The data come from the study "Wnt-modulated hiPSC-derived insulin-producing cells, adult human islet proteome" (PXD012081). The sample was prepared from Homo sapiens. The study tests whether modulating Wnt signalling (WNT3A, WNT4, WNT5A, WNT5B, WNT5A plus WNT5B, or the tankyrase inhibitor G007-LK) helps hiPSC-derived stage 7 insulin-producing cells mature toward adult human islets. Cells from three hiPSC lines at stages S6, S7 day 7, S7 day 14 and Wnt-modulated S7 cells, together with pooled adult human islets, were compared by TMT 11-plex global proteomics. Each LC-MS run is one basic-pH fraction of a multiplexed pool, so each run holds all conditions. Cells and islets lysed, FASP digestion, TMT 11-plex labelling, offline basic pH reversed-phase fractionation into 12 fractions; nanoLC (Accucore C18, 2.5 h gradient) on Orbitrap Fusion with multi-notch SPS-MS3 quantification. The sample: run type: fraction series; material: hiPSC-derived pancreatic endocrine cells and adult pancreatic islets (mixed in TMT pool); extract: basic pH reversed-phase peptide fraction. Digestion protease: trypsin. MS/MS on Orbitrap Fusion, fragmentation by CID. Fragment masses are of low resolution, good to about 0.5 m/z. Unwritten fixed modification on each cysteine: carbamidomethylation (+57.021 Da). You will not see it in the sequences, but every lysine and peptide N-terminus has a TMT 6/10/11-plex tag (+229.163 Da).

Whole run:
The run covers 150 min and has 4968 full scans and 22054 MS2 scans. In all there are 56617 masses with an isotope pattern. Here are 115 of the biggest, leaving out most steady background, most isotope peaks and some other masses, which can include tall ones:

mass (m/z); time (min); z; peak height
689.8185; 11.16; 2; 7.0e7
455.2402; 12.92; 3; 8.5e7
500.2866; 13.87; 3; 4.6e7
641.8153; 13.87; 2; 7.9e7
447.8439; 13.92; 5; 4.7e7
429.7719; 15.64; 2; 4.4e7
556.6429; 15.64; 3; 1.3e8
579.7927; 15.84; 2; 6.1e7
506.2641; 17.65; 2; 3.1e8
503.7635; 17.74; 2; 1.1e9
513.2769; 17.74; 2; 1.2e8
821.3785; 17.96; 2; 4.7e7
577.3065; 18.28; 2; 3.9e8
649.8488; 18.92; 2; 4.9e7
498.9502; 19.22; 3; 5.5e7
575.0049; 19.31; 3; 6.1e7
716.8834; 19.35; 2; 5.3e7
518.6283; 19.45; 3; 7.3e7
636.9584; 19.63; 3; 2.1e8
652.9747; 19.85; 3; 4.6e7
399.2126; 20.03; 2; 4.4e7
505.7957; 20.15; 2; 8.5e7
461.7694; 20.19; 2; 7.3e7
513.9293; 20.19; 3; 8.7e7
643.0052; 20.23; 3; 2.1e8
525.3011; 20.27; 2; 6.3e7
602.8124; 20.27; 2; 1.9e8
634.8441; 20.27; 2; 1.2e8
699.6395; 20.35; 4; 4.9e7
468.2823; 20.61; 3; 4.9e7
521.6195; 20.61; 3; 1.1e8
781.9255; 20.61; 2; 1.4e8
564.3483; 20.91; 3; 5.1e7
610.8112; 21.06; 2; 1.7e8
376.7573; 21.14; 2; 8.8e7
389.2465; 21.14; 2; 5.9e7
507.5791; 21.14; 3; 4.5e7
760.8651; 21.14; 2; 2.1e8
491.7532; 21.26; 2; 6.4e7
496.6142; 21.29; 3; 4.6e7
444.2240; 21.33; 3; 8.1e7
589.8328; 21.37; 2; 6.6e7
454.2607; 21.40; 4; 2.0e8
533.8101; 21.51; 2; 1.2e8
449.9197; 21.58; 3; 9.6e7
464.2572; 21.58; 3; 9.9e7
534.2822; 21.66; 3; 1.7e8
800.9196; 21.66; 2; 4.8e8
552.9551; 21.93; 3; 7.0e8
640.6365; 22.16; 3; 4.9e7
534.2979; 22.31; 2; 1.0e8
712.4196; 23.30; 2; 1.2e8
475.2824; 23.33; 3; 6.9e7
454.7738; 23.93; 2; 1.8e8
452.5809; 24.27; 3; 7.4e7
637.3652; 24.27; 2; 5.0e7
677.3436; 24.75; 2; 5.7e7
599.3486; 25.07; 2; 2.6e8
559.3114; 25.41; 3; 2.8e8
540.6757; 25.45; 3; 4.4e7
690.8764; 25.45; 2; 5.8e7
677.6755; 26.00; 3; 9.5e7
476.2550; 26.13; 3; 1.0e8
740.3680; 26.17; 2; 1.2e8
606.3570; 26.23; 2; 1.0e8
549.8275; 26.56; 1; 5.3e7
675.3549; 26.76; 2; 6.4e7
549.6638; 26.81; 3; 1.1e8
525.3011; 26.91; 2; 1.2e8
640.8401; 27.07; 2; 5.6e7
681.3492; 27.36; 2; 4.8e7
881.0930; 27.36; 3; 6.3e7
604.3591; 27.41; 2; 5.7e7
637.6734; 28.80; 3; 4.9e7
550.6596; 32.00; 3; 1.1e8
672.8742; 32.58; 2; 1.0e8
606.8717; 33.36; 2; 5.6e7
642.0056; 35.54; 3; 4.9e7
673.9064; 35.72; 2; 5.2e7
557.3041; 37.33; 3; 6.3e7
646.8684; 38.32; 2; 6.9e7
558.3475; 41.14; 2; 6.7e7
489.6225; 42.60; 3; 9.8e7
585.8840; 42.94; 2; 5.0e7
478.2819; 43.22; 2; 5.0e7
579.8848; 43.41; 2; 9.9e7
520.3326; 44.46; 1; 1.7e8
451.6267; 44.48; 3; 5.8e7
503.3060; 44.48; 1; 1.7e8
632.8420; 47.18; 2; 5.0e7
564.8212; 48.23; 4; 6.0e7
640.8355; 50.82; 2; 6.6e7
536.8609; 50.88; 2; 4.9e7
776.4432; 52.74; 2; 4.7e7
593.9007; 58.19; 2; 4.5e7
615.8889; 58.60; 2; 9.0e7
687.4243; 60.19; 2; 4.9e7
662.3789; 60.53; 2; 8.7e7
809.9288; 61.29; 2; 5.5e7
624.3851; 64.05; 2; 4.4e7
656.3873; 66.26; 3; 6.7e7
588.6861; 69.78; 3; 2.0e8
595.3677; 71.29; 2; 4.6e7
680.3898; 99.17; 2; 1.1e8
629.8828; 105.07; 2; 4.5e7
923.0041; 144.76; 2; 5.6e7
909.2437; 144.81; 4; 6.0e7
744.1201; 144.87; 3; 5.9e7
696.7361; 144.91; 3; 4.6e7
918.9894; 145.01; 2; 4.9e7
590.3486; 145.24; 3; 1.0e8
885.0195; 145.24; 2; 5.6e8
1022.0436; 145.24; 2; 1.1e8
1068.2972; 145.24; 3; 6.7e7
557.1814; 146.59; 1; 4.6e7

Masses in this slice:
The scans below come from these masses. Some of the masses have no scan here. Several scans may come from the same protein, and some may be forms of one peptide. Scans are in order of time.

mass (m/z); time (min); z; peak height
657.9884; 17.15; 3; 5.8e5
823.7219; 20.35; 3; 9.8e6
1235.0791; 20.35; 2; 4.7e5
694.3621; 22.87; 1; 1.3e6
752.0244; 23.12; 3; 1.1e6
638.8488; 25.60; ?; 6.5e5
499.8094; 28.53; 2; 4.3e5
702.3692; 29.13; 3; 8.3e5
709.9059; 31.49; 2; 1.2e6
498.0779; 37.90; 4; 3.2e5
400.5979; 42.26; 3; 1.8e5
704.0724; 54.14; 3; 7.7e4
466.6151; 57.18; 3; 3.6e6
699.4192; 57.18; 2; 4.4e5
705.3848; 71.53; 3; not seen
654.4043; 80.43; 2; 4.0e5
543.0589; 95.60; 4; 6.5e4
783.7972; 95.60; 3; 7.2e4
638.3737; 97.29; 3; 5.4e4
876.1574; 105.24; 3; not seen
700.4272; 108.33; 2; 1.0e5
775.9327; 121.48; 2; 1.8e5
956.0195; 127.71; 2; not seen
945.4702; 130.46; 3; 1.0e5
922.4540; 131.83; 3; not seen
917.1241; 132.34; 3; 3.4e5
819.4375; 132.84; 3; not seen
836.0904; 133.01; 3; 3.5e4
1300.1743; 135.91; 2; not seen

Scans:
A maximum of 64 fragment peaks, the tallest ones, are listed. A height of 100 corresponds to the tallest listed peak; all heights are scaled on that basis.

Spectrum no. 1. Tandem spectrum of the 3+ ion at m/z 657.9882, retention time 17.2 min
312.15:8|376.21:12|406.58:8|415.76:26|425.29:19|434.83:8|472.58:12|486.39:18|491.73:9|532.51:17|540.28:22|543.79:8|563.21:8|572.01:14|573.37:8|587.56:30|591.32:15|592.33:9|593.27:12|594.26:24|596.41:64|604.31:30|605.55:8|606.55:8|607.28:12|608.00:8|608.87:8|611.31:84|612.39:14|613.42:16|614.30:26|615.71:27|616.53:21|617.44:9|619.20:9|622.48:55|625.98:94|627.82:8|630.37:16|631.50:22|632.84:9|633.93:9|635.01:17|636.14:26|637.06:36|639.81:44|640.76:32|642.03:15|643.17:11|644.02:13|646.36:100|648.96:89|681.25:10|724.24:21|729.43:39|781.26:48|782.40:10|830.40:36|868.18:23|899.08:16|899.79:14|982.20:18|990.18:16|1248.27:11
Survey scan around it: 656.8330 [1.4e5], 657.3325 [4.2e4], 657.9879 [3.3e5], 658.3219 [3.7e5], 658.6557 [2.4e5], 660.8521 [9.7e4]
Matched peaks: y2 = 312.15; y3 = 425.29; y4 = 540.28; y5 = 611.31; y6 = 724.24; y7 = 781.26; y8++ = 434.83; y9++ = 491.73; y10++ = 572.01; y11++ = 622.48; b2 = 486.39; b3 = 614.30; b4 = 729.43; b5 = 830.40; b8++ = 596.41; b10++ = 681.25; b14++ = 899.79; y5-H2O = 593.27; y5-NH3 = 594.26; b7-H2O++ = 543.79; b9-H2O++ = 615.71; y5 isotope = 612.39; y7 isotope = 782.40
Match: QQQDTCNSGIADIHR
Posterior probability: 99%
Alternatives: n/a
Source protein: Protein TASOR (TASOR, Q9UK61)

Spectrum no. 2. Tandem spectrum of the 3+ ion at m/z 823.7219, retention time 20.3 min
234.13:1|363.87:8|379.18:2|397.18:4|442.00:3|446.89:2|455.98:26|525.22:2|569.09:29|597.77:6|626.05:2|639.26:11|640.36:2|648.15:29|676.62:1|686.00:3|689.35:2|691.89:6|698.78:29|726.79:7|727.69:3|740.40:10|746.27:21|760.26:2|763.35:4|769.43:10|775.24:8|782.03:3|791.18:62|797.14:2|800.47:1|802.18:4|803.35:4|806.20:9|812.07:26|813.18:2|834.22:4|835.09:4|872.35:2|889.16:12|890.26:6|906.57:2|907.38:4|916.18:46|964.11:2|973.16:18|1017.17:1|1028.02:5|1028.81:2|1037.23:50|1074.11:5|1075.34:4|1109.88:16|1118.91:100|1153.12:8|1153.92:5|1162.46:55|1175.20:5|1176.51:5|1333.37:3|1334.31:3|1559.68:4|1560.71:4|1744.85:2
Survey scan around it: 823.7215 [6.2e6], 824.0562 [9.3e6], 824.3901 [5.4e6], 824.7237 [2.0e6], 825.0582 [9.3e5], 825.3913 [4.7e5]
Matched peaks: y3 = 397.18; y14 = 1559.68; b5++ = 363.87; b7++ = 455.98; b9++ = 569.09; b11++ = 648.15; b12++ = 698.78; b14++ = 791.18; b16++ = 916.18; b17++ = 973.16; b18++ = 1037.23; b19++ = 1118.91; b20++ = 1162.46; y3-H2O = 379.18; b14-H2O++ = 782.03; b17-H2O++ = 964.11; b19-H2O++ = 1109.88; b20-H2O++ = 1153.12; y5 or b11-H2O++ = 639.26; y14 isotope = 1560.71
Match: RPGGEPSPEGTTGQSYNQYSQ
Posterior probability: 99%
Alternatives: n/a
Source protein: Fibronectin (FN1, P02751)

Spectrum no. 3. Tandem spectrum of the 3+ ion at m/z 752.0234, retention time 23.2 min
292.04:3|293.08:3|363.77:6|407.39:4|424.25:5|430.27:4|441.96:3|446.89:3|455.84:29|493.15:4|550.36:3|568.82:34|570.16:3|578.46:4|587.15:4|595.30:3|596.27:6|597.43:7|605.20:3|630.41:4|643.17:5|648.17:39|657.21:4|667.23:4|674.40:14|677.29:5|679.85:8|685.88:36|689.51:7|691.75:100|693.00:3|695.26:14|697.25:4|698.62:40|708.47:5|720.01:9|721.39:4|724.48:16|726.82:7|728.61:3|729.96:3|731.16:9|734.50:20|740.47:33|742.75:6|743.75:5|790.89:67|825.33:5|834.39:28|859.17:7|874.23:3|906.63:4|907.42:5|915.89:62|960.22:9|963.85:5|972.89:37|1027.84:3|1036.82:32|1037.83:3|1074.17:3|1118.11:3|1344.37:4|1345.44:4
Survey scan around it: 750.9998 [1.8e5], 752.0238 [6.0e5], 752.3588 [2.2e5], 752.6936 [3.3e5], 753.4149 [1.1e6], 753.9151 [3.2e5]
Relative to scan 2, this peptide measures about 215.10 Da lighter. Shared peaks include scan 2's b7++, b9++, b11++, b12++, b14++, b16++, b17++ and b18++.
Matched peaks: y3 = 424.25; y4 = 587.15; y5 = 674.40; y8 = 960.22; b5++ = 363.77; b7++ = 455.84; b9++ = 568.82; b11++ = 648.17; b12++ = 698.62; b13++ = 726.82; b14++ = 790.89; b15++ = 834.39; b16++ = 915.89; b17++ = 972.89; b18++ = 1036.82; b5-H2O = 708.47
Match: RPGGEPSPEGTTGQSYNQY
Posterior probability: 99%
Alternatives: n/a
Source protein: Fibronectin (FN1, P02751)

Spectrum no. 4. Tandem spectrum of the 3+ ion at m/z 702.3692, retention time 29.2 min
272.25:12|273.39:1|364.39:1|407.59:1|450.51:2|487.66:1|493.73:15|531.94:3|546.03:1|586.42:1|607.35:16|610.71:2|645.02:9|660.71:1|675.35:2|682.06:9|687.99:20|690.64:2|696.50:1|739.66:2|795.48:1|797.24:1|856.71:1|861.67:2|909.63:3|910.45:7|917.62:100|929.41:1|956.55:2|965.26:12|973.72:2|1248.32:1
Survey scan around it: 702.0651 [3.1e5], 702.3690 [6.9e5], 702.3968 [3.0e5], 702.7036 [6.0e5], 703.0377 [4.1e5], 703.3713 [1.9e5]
Matched peaks: y2 = 272.25; y5 = 645.02; b13++ = 917.62
Match: DAVAPGEYKAEEDPR
Posterior probability: 90%
Alternatives: n/a
Source protein: Membrane-associated phosphatidylinositol transfer protein 1 (PITPNM1, O00562)

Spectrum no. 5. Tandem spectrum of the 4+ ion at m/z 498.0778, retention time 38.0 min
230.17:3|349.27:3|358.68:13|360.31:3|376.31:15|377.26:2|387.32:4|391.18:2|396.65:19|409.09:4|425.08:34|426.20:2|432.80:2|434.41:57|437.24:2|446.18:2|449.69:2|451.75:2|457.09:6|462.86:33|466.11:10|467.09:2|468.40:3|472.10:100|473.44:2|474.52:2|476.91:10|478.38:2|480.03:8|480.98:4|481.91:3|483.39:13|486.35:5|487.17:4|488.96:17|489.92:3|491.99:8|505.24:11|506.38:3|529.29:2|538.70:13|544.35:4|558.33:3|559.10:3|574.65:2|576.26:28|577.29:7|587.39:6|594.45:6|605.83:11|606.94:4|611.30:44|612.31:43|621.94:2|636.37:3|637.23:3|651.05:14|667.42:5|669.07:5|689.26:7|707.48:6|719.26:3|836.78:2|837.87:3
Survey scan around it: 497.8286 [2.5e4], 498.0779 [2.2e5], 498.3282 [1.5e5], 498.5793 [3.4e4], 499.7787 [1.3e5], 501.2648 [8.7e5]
Matched peaks: y1 = 376.31; y2 = 505.24; y3 = 576.26; y4 = 689.26; b1 = 587.39; b4++ = 594.45; b4+++ = 396.65; b5++ = 651.05; b5+++ = 434.41; b6++ = 707.48; b6+++ = 472.10; b8+++ = 538.70; y1 isotope = 377.26; y2 isotope = 506.38; y3 isotope = 577.29
Match: KKENLLAEK
Posterior probability: 99%
Alternatives: n/a
Source protein: Dolichyl-diphosphooligosaccharide--protein glycosyltransferase subunit TUSC3 (TUSC3, Q13454)

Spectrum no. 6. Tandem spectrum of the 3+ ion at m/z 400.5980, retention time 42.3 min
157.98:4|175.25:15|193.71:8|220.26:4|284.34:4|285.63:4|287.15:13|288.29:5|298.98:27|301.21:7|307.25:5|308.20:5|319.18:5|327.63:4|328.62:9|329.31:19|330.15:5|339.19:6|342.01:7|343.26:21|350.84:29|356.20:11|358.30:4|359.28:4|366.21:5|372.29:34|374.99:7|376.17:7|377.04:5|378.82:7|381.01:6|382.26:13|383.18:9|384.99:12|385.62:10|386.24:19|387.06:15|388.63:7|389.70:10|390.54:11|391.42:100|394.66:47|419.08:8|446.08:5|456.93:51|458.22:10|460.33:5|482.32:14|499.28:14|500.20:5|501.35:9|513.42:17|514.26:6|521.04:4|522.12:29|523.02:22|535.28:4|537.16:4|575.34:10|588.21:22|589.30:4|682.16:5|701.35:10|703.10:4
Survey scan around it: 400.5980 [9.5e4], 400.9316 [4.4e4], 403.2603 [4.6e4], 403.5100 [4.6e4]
Matched peaks: y4 = 501.35; y5 = 588.21; y6 = 701.35; b1 = 386.24; b2 = 499.28; b6++ = 456.93; b7++ = 513.42; b2-NH3 = 482.32; a1 = 358.30; p-H2O+++ = 394.66; b2 isotope = 500.20; y5 isotope = 589.30
Match: RLLSVNIR
Posterior probability: 95%
Alternatives: n/a
Source protein: Bifunctional glutamate/proline--tRNA ligase (EPRS1, P07814)

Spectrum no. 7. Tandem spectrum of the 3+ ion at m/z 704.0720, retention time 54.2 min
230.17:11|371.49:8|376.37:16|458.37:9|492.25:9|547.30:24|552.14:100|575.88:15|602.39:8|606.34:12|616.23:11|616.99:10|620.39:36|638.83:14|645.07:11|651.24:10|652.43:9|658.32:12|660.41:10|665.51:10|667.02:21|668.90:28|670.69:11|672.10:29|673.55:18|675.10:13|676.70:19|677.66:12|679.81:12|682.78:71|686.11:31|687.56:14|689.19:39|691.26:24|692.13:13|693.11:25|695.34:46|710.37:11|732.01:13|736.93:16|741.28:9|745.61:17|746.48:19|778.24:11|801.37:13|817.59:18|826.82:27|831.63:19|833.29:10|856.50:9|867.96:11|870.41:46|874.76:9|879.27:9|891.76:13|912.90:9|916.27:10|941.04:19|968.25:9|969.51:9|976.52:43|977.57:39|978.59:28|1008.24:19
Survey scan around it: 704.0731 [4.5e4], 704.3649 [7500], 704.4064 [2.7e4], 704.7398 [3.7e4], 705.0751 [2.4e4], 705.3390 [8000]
Matched peaks: y3 = 620.39; y4 = 691.26; y5 = 778.24; y6 = 879.27; y11++ = 826.82; b6++ = 552.14; b7++ = 616.23; b8++ = 667.02; b9++ = 710.37; b12++ = 867.96; b5-H2O = 969.51; y4 isotope = 692.13
Match: VEATKN(+0.98)ETSAPFK
Posterior probability: 98%
Alternatives: n/a
Source protein: Bifunctional glutamate/proline--tRNA ligase (EPRS1, P07814)

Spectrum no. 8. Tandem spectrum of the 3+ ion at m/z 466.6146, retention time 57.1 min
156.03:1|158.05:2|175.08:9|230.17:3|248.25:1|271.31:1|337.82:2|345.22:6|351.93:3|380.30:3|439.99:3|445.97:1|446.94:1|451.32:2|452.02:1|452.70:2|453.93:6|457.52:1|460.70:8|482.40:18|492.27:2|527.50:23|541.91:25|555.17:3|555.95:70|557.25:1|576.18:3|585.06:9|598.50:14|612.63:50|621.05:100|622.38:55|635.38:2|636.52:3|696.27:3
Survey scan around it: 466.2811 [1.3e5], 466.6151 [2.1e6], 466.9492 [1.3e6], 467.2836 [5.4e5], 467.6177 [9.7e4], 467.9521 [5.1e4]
Matched peaks: y1 = 175.08; y4 = 492.27; y6 = 696.27; y7++ = 527.50; b1 = 345.22; b3++ = 380.30; b4++ = 453.93; b5++ = 482.40; b6++ = 555.95; b7++ = 612.63; y1-NH3 = 158.05; p-H2O+++ = 460.70
Match: DKGFGFIR
Posterior probability: 99%
Alternatives: n/a
Source protein: Non-POU domain-containing octamer-binding protein (NONO, Q15233)

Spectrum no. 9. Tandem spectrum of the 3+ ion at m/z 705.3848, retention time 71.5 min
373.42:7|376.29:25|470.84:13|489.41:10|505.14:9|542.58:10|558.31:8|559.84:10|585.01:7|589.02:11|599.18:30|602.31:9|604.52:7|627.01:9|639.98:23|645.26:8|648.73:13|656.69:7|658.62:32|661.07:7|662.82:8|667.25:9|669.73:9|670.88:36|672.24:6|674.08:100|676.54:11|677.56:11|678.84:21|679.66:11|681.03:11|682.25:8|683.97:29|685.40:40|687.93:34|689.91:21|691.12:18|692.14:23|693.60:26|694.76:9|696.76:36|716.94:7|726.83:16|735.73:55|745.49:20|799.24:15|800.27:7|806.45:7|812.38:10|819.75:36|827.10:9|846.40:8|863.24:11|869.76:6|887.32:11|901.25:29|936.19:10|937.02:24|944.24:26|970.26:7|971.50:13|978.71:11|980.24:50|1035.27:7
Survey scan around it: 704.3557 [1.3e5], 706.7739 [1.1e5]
Matched peaks: y6 = 645.26; y13++ = 685.40; b2 = 658.62; b3 = 745.49; b3++ = 373.42; b7++ = 542.58; b8++ = 599.18; b9++ = 692.14; b10++ = 735.73; b12++ = 819.75; b13++ = 901.25; b15++ = 980.24
Match: KASPPSGLWSPAYASH
Posterior probability: 95%
Alternatives: n/a
Source protein: Nuclear pore membrane glycoprotein 210 (NUP210, Q8TEM1)

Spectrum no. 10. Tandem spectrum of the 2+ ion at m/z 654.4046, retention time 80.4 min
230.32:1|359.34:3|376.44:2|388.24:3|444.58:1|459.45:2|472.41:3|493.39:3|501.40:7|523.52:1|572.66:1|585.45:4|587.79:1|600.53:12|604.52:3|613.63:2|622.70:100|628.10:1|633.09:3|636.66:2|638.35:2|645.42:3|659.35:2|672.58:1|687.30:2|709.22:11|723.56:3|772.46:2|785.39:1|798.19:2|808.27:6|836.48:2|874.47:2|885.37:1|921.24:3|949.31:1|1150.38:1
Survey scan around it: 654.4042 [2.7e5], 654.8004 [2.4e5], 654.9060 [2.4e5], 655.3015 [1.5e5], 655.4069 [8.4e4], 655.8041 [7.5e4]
Matched peaks: y3 = 636.66; y4 = 723.56; b2 = 472.41; b3 = 585.45; p-H2O++ = 645.42
Match: EIISLM(+15.99)K
Posterior probability: 90%
Alternatives: n/a
Source protein: Receptor-interacting serine/threonine-protein kinase 1 (RIPK1, Q13546)

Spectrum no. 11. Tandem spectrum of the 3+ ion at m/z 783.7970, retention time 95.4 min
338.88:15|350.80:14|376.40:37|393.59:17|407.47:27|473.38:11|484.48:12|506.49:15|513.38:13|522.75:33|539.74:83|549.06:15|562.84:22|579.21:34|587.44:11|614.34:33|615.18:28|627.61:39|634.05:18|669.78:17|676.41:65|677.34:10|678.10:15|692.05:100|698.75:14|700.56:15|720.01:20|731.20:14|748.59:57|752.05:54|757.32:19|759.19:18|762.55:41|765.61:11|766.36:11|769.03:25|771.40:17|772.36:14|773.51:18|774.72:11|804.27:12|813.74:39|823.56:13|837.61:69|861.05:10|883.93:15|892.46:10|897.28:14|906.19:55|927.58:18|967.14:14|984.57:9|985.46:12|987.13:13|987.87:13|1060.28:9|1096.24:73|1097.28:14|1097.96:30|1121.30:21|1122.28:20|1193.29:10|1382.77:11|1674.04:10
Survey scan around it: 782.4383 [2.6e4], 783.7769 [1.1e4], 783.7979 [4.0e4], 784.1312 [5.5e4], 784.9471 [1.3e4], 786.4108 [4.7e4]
Matched peaks: y1 = 376.40; y3 = 676.41; y3++ = 338.88; y5++ = 484.48; y6++ = 549.06; y8++ = 669.78; y10++ = 769.03; y10+++ = 513.38; b1 = 587.44; b2 = 700.56; b2++ = 350.80; b3 = 813.74; b3++ = 407.47; b5++ = 506.49; b6++ = 562.84; b7++ = 627.61; b8 = 1382.77; b8++ = 692.05; b9++ = 773.51; b10 = 1674.04; b10++ = 837.61; b11++ = 906.19; b12++ = 987.87; b11-H2O++ = 897.28; y3 isotope = 677.34
Match: KIIPTLEEYQHYK
Posterior probability: 99%
Alternatives: n/a
Source protein: a variant or close relative of Heterogeneous nuclear ribonucleoprotein K (HNRNPK, P61978)

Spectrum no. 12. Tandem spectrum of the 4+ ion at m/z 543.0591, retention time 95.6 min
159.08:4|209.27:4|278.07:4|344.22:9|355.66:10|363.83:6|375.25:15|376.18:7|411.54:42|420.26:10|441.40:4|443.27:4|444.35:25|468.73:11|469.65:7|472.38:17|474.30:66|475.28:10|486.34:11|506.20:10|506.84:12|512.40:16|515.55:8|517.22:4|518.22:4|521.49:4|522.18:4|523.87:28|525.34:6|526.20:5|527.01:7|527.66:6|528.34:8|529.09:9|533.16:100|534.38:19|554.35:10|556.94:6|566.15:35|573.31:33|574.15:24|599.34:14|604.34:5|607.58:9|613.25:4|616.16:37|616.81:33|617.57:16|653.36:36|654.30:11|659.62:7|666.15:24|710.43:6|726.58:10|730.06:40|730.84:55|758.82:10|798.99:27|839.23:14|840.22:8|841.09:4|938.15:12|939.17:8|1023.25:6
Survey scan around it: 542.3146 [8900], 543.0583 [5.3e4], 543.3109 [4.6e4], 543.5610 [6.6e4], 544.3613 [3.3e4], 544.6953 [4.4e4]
Matched peaks: y3 = 375.25; y4 = 474.30; y5 = 573.31; y6 = 710.43; y6++ = 355.66; y8++ = 468.73; y9++ = 512.40; y11++ = 616.16; y11+++ = 411.54; y12+++ = 444.35; y13++ = 758.82; b1 = 344.22; b2 = 441.40; b3 = 554.35; b4 = 653.36; b11++ = 730.84; b12++ = 798.99; b12+++ = 533.16; b13+++ = 566.15; b14+++ = 599.34; y7++ or b5++ = 420.26; y12++ or b10++ = 666.15; y7 or b5 = 839.23; Imm-W = 159.08; y4 isotope = 475.28; b4 isotope = 654.30
Match: NPLVWVHASPEHVVVTR
Posterior probability: 99%
Alternatives: n/a
Source protein: Inter-alpha-trypsin inhibitor heavy chain H4 (ITIH4, Q14624)

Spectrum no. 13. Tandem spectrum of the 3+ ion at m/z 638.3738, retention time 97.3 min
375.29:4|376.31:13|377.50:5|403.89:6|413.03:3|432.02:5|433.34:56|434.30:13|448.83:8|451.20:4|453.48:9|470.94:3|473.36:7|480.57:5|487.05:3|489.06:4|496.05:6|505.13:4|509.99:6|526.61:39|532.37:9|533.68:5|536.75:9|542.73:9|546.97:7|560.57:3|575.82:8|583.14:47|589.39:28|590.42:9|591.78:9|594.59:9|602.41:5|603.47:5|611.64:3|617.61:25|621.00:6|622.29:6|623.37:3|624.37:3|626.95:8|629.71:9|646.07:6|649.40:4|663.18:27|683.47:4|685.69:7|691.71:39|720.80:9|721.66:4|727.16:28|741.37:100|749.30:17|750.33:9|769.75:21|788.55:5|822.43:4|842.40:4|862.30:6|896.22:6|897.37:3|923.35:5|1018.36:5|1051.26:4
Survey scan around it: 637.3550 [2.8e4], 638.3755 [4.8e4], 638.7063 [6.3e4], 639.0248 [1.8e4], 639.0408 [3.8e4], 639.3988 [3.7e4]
Matched peaks: y1 = 376.31; y2 = 433.34; y3 = 532.37; y4 = 589.39; y5 = 749.30; y10++ = 617.61; b8++ = 526.61; b9++ = 583.14; b10++ = 663.18; b11++ = 691.71; b12++ = 741.37; b13++ = 769.75; b7-H2O++ = 453.48; y1 isotope = 377.50; y2 isotope = 434.30; y4 isotope = 590.42; y5 isotope = 750.33
Match: HLSLGSVQLCGVGK
Posterior probability: 99%
Alternatives: n/a
Source protein: Glycogen debranching enzyme (AGL, P35573)

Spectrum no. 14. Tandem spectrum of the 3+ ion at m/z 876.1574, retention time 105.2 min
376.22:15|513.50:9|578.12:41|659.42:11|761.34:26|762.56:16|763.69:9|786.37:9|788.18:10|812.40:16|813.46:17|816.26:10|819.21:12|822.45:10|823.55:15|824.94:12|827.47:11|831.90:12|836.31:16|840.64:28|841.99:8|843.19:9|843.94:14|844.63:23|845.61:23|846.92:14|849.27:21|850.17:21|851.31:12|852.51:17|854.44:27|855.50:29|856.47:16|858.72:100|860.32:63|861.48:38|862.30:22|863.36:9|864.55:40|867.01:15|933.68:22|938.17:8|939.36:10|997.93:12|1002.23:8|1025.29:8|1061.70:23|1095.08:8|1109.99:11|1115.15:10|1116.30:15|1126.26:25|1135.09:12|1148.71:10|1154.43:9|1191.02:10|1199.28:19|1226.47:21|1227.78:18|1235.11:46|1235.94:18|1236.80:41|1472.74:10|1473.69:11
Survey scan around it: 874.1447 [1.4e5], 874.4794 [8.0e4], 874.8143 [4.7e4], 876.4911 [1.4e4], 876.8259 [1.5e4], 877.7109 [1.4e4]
Matched peaks: y1 = 376.22; y4++ = 513.50; y5++ = 578.12; y11++ = 933.68; y12++ = 997.93; y15++ = 1148.71; b5 = 761.34; b11 = 1472.74; b14++ = 1061.70; b15++ = 1126.26; y3-H2O = 844.63; y3-NH3 = 845.61; b11 isotope = 1473.69
Match: TSTLELQNQLDEYKEK
Posterior probability: 99%
Alternatives: n/a
Source protein: Cingulin-like protein 1 (CGNL1, Q0VF96)

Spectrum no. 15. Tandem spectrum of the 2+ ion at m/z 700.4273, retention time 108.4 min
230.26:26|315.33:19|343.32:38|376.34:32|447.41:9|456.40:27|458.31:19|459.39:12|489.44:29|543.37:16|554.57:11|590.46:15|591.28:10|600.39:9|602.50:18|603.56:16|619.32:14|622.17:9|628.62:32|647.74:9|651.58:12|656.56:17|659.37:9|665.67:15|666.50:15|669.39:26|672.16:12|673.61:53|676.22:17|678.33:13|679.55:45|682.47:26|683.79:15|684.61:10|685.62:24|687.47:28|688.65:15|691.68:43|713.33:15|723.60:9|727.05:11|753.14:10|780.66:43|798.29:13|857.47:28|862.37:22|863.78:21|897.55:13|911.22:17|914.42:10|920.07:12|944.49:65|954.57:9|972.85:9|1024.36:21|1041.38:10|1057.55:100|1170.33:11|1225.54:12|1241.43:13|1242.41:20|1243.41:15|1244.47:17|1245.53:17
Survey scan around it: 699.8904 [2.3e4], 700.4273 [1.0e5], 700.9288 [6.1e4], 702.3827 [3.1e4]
Matched peaks: y7 = 713.33; y9 = 857.47; y10 = 944.49; y11 = 1057.55; b1 = 343.32; b2 = 456.40; b3 = 543.37; b4 = 600.39; b5 = 687.47; b7 = 897.55; b8 = 954.57; b5-H2O = 669.39; a1 = 315.33; a5 = 659.37; p-H2O++ = 691.68; b5 isotope = 688.65
Match: IISGSPLGSLAR
Posterior probability: 99%
Alternatives: n/a
Source protein: Caspase recruitment domain-containing protein 11 (CARD11, Q9BXL7)

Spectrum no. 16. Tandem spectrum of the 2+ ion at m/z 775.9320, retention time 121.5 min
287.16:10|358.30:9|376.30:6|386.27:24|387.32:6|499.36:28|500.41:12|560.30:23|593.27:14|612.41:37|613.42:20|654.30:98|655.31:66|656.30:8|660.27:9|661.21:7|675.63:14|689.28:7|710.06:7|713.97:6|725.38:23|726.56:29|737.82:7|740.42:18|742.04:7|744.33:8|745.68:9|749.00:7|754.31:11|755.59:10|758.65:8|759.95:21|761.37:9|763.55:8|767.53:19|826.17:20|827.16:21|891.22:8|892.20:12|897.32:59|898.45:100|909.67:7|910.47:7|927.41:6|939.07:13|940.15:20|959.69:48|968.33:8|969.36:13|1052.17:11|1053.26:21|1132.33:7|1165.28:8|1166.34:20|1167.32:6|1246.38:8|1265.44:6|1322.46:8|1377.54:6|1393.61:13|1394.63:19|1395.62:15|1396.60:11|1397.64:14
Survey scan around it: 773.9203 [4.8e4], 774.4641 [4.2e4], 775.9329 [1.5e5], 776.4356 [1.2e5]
Matched peaks: y5 = 654.30; b1 = 287.16; b2 = 386.27; b3 = 499.36; b4 = 612.41; b5 = 725.38; y6-H2O++ = 376.30; a2 = 358.30; b2 isotope = 387.32; b3 isotope = 500.41
Match: GVLLLGDAYNMR
Posterior probability: 99%
Alternatives: n/a
Source protein: Squalene monooxygenase (SQLE, Q14534)

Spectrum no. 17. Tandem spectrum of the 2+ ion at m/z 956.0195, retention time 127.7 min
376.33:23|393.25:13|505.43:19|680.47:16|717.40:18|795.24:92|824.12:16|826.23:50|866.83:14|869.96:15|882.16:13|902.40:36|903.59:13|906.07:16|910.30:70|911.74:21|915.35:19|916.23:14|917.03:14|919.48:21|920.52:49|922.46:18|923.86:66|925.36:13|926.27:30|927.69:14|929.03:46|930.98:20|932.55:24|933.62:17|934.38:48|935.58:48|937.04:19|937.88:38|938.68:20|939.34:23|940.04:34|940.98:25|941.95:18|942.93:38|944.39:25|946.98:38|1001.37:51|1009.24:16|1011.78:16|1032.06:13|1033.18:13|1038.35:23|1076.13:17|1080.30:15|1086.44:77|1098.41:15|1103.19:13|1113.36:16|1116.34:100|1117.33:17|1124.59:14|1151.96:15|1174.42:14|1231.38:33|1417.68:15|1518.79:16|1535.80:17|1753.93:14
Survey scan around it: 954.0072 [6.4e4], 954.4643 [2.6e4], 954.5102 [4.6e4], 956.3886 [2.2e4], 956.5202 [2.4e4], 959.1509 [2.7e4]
Matched peaks: y1 = 376.33; y2 = 505.43; y4 = 717.40; y6 = 902.40; y7 = 1001.37; y8 = 1116.34; y9 = 1231.38; y10 = 1417.68; y11 = 1518.79; b1 = 393.25; b3 = 680.47; b4 = 795.24; b5 = 910.30; b6 = 1009.24; b11 = 1535.80; y8-H2O = 1098.41; a5 = 882.16; a7 = 1038.35; p-H2O++ = 946.98; y6 isotope = 903.59; y8 isotope = 1117.33
Match: YTWN(+0.98)DVGQLVEK
Posterior probability: 99%
Alternatives: n/a
Source protein: Glycogen debranching enzyme (AGL, P35573)

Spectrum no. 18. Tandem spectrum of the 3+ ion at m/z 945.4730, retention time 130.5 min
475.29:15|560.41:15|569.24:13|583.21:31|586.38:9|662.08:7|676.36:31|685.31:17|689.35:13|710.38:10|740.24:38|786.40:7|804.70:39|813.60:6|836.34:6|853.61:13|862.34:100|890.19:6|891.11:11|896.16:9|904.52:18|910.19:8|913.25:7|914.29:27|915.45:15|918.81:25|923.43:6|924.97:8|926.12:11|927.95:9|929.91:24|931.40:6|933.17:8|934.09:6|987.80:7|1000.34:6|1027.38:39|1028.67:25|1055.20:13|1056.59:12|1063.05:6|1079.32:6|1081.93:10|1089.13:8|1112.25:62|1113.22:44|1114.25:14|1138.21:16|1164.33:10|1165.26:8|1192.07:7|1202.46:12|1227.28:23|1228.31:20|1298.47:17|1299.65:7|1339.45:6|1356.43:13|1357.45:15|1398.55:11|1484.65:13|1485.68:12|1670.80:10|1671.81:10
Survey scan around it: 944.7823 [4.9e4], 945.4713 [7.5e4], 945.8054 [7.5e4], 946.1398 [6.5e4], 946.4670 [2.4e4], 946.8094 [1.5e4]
Matched peaks: y6 = 710.38; y9 = 1055.20; y10 = 1112.25; y11 = 1227.28; y12 = 1356.43; y13 = 1484.65; y14 = 1670.80; y15++ = 904.52; b3 = 586.38; b4 = 685.31; b5 = 786.40; b6 = 914.29; b7 = 1027.38; b8 = 1164.33; b8++ = 583.21; b9++ = 676.36; b10++ = 740.24; b11++ = 804.70; b12++ = 862.34; b13++ = 890.19; b16++ = 1063.05; y12-NH3 = 1339.45; b14-H2O++ = 929.91; b6 isotope = 915.45; y10 isotope = 1113.22; b8 isotope = 1165.26; y11 isotope = 1228.31; y13 isotope = 1485.68; y14 isotope = 1671.81
Match: DQLVTQLHWQEN(+0.98)GPTFSSTPYR
Posterior probability: 95%
Alternatives: n/a
Source protein: Guanine nucleotide-exchange factor SEC12 (PREB, Q9HCU5)

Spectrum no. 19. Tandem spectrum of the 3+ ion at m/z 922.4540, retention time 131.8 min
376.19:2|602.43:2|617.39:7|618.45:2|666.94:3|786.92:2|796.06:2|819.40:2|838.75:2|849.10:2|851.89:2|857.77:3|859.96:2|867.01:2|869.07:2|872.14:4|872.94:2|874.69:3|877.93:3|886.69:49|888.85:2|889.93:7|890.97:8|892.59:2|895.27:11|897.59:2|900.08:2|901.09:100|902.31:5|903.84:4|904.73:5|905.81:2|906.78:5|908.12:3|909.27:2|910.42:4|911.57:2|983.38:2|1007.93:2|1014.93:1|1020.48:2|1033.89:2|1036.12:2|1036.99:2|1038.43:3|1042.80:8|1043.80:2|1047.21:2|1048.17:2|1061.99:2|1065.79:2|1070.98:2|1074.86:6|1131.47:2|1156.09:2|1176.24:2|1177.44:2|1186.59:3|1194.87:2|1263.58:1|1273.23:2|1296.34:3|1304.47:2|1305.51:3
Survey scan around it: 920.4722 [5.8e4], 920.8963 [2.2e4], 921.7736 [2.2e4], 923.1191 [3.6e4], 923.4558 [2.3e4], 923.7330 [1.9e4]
Matched peaks: y5 = 617.39; y10++ = 602.43; y11++ = 666.94; b20++ = 1296.34; y10-NH3 = 1186.59; y5 isotope = 618.45
Match: VSQLEM(+15.99)ELEEERNNSDLLSER
Posterior probability: 90%
Alternatives: n/a
Source protein: Cingulin-like protein 1 (CGNL1, Q0VF96)

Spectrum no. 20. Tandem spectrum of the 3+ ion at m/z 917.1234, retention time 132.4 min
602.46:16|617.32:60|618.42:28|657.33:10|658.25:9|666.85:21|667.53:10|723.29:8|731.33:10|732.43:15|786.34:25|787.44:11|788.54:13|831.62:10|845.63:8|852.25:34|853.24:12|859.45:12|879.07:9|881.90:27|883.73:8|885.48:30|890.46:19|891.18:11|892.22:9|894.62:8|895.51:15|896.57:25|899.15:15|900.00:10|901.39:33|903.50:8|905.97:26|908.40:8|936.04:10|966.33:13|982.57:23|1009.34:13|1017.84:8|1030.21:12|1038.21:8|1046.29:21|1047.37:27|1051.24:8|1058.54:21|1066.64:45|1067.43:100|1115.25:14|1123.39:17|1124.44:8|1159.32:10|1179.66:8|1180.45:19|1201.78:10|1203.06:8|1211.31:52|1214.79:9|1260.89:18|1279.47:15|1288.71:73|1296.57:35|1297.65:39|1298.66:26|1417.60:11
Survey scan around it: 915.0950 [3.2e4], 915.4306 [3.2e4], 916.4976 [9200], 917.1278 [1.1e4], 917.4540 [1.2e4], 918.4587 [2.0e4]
Against scan 19, this peptide measures about 15.99 Da lighter. Recurring here: that scan's y5, y10++ and y11++.
Matched peaks: y5 = 617.32; y6 = 732.43; y9 = 1047.37; y10++ = 602.46; y11++ = 666.85; y12++ = 731.33; y16++ = 982.57; y20++ = 1211.31; b4 = 657.33; b5 = 786.34; b10 = 1417.60; b15++ = 1009.34; b16++ = 1067.43; b17++ = 1123.39; y14++ or b12++ = 852.25; y5 isotope = 618.42; b5 isotope = 787.44
Match: VSQLEMELEEERNNSDLLSER
Posterior probability: 99%
Alternatives: n/a
Source protein: Cingulin-like protein 1 (CGNL1, Q0VF96)

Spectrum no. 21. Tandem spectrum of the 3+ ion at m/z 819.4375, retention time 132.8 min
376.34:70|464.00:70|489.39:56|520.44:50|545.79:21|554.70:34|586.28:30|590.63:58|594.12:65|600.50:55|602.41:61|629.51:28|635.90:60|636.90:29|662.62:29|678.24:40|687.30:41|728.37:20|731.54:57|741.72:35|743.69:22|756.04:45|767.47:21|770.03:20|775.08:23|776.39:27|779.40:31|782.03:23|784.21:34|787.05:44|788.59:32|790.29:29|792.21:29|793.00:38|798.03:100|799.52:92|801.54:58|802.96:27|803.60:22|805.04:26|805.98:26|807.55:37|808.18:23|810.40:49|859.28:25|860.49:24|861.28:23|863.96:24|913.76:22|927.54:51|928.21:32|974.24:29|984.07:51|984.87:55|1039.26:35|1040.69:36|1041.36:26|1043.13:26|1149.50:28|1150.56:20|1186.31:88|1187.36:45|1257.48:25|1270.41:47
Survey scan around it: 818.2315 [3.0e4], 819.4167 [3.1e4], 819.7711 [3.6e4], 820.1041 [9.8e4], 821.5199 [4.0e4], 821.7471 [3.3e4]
Matched peaks: y1 = 376.34; y2 = 489.39; y3 = 602.41; y4 = 731.54; y8++ = 594.12; y9++ = 629.51; b5 = 779.40; b6++ = 464.00; b7++ = 520.44; b8++ = 600.50; b9++ = 635.90; b11++ = 741.72; b12++ = 799.52; b14++ = 928.21; b15++ = 984.87; b16++ = 1041.36; b12-H2O++ = 790.29
Match: LGHELM(+15.99)LCAPDDQELLK
Posterior probability: 99%
Alternatives: n/a
Source protein: HAUS augmin-like complex subunit 7 (HAUS7, Q99871)

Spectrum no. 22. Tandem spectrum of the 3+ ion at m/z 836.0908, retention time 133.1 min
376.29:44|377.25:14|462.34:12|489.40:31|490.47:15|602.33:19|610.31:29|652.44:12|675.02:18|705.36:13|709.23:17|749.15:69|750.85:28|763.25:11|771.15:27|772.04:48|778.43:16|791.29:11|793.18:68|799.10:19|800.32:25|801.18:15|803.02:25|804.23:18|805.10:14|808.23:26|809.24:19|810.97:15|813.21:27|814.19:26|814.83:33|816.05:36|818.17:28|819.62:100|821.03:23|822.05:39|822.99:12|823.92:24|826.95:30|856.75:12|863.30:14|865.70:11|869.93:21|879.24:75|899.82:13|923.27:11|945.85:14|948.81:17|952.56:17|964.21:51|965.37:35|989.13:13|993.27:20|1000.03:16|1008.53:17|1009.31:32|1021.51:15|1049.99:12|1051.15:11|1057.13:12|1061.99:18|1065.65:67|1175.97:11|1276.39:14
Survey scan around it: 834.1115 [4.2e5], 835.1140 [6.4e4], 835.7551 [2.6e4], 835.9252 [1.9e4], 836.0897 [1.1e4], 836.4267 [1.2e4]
Matched peaks: y1 = 376.29; y2 = 489.40; y3 = 602.33; y14++ = 948.81; b4 = 610.31; b11++ = 675.02; b13++ = 822.05; b14++ = 879.24; b15++ = 952.56; b16++ = 1009.31; b17++ = 1065.65; b14-H2O++ = 869.93; b16-H2O++ = 1000.03; y1 isotope = 377.25
Match: GHGEPQEPGDDFFNM(+15.99)LIK with an M+1 precursor
Posterior probability: 99%
Alternatives: n/a
Source protein: G-protein-signaling modulator 1 (GPSM1, Q86YR5)

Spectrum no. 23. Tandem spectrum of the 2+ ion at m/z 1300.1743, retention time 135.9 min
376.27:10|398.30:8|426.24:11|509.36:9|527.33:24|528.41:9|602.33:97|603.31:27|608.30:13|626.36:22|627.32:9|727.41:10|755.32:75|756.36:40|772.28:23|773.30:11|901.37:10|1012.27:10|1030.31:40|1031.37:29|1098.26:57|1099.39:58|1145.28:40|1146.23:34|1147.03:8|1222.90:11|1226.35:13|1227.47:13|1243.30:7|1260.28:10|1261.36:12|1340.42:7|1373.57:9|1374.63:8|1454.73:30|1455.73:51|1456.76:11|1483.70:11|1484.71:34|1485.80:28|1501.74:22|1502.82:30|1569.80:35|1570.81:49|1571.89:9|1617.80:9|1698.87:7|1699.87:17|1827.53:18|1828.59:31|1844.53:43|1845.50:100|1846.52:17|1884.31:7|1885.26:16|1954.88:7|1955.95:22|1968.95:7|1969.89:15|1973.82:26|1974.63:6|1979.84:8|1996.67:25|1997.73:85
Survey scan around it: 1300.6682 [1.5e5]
Matched peaks: y1 = 376.27; y3 = 602.33; y5 = 772.28; y6 = 901.37; y7 = 1030.31; y8 = 1145.28; y9 = 1260.28; y10 = 1373.57; y11 = 1501.74; y14 = 1844.53; y15 = 1973.82; b2 = 426.24; b3 = 527.33; b4 = 626.36; b5 = 755.32; b8 = 1098.26; b9 = 1226.35; b11 = 1454.73; b12 = 1569.80; b13 = 1698.87; b14 = 1827.53; b16 = 1997.73; y7-H2O = 1012.27; y9-NH3 = 1243.30; y11-H2O = 1483.70; b3-H2O = 509.36; b4-H2O = 608.30; b16-H2O = 1979.84; a2 = 398.30; a5 = 727.41; a16 = 1969.89; b3 isotope = 528.41; y3 isotope = 603.31; b4 isotope = 627.32; b5 isotope = 756.36; y5 isotope = 773.30; y7 isotope = 1031.37; y8 isotope = 1146.23; y10 isotope = 1374.63; y15 isotope = 1974.63
Match: PVTVEPMDQLDDEEGLPEK
Posterior probability: 90%
Alternatives: n/a
Source protein: Non-POU domain-containing octamer-binding protein (NONO, Q15233)

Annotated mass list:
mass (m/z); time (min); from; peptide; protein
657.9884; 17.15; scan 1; QQQDTCNSGIADIHR; TASOR
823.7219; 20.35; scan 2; RPGGEPSPEGTTGQSYNQYSQ; FN1
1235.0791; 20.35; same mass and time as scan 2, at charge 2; RPGGEPSPEGTTGQSYNQYSQ; FN1
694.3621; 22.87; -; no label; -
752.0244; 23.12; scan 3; RPGGEPSPEGTTGQSYNQY; FN1
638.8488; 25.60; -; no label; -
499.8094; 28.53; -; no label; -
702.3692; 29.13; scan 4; DAVAPGEYKAEEDPR; PITPNM1
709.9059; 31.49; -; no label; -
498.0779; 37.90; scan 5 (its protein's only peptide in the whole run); KKENLLAEK; TUSC3 (rests on one peptide)
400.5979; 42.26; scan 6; RLLSVNIR; EPRS1
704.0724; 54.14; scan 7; VEATKN(+0.98)ETSAPFK; EPRS1
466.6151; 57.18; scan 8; DKGFGFIR; NONO
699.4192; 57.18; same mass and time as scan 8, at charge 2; DKGFGFIR; NONO
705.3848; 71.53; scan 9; KASPPSGLWSPAYASH; NUP210
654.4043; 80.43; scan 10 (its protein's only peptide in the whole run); EIISLM(+15.99)K; RIPK1 (rests on one peptide)
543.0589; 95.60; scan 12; NPLVWVHASPEHVVVTR; ITIH4
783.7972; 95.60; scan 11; KIIPTLEEYQHYK; a variant or close relative of HNRNPK
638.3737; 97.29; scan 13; HLSLGSVQLCGVGK; AGL
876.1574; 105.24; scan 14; TSTLELQNQLDEYKEK; CGNL1
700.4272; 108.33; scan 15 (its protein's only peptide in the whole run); IISGSPLGSLAR; CARD11 (rests on one peptide)
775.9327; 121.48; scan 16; GVLLLGDAYNMR; SQLE
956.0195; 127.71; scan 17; YTWN(+0.98)DVGQLVEK; AGL
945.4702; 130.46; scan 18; DQLVTQLHWQEN(+0.98)GPTFSSTPYR; PREB
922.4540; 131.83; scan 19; VSQLEM(+15.99)ELEEERNNSDLLSER; CGNL1
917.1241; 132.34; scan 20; VSQLEMELEEERNNSDLLSER; CGNL1
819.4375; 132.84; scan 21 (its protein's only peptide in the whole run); LGHELM(+15.99)LCAPDDQELLK; HAUS7 (rests on one peptide)
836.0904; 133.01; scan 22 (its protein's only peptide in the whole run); GHGEPQEPGDDFFNM(+15.99)LIK with an M+1 precursor; GPSM1 (rests on one peptide)
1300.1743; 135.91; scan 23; PVTVEPMDQLDDEEGLPEK; NONO

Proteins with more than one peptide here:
- Scans 2 and 3: 2 peptides of Fibronectin (FN1, P02751). These scans cover residues 2426-2446 of its 2477 residues.
- Scans 6 and 7: 2 peptides of Bifunctional glutamate/proline--tRNA ligase (EPRS1, P07814). These scans cover residues 721-733 and 1333-1340 of its 1512 residues.
- Scans 8 and 23: 2 peptides of Non-POU domain-containing octamer-binding protein (NONO, Q15233). These scans cover residues 108-115 and 221-239 of its 471 residues.
- Scans 13 and 17: 2 peptides of Glycogen debranching enzyme (AGL, P35573). These scans cover residues 192-203 and 1039-1052 of its 1532 residues.
- Scans 14, 19 and 20: 2 peptides of Cingulin-like protein 1 (CGNL1, Q0VF96). These scans cover residues 966-981 and 1070-1090 of its 1302 residues.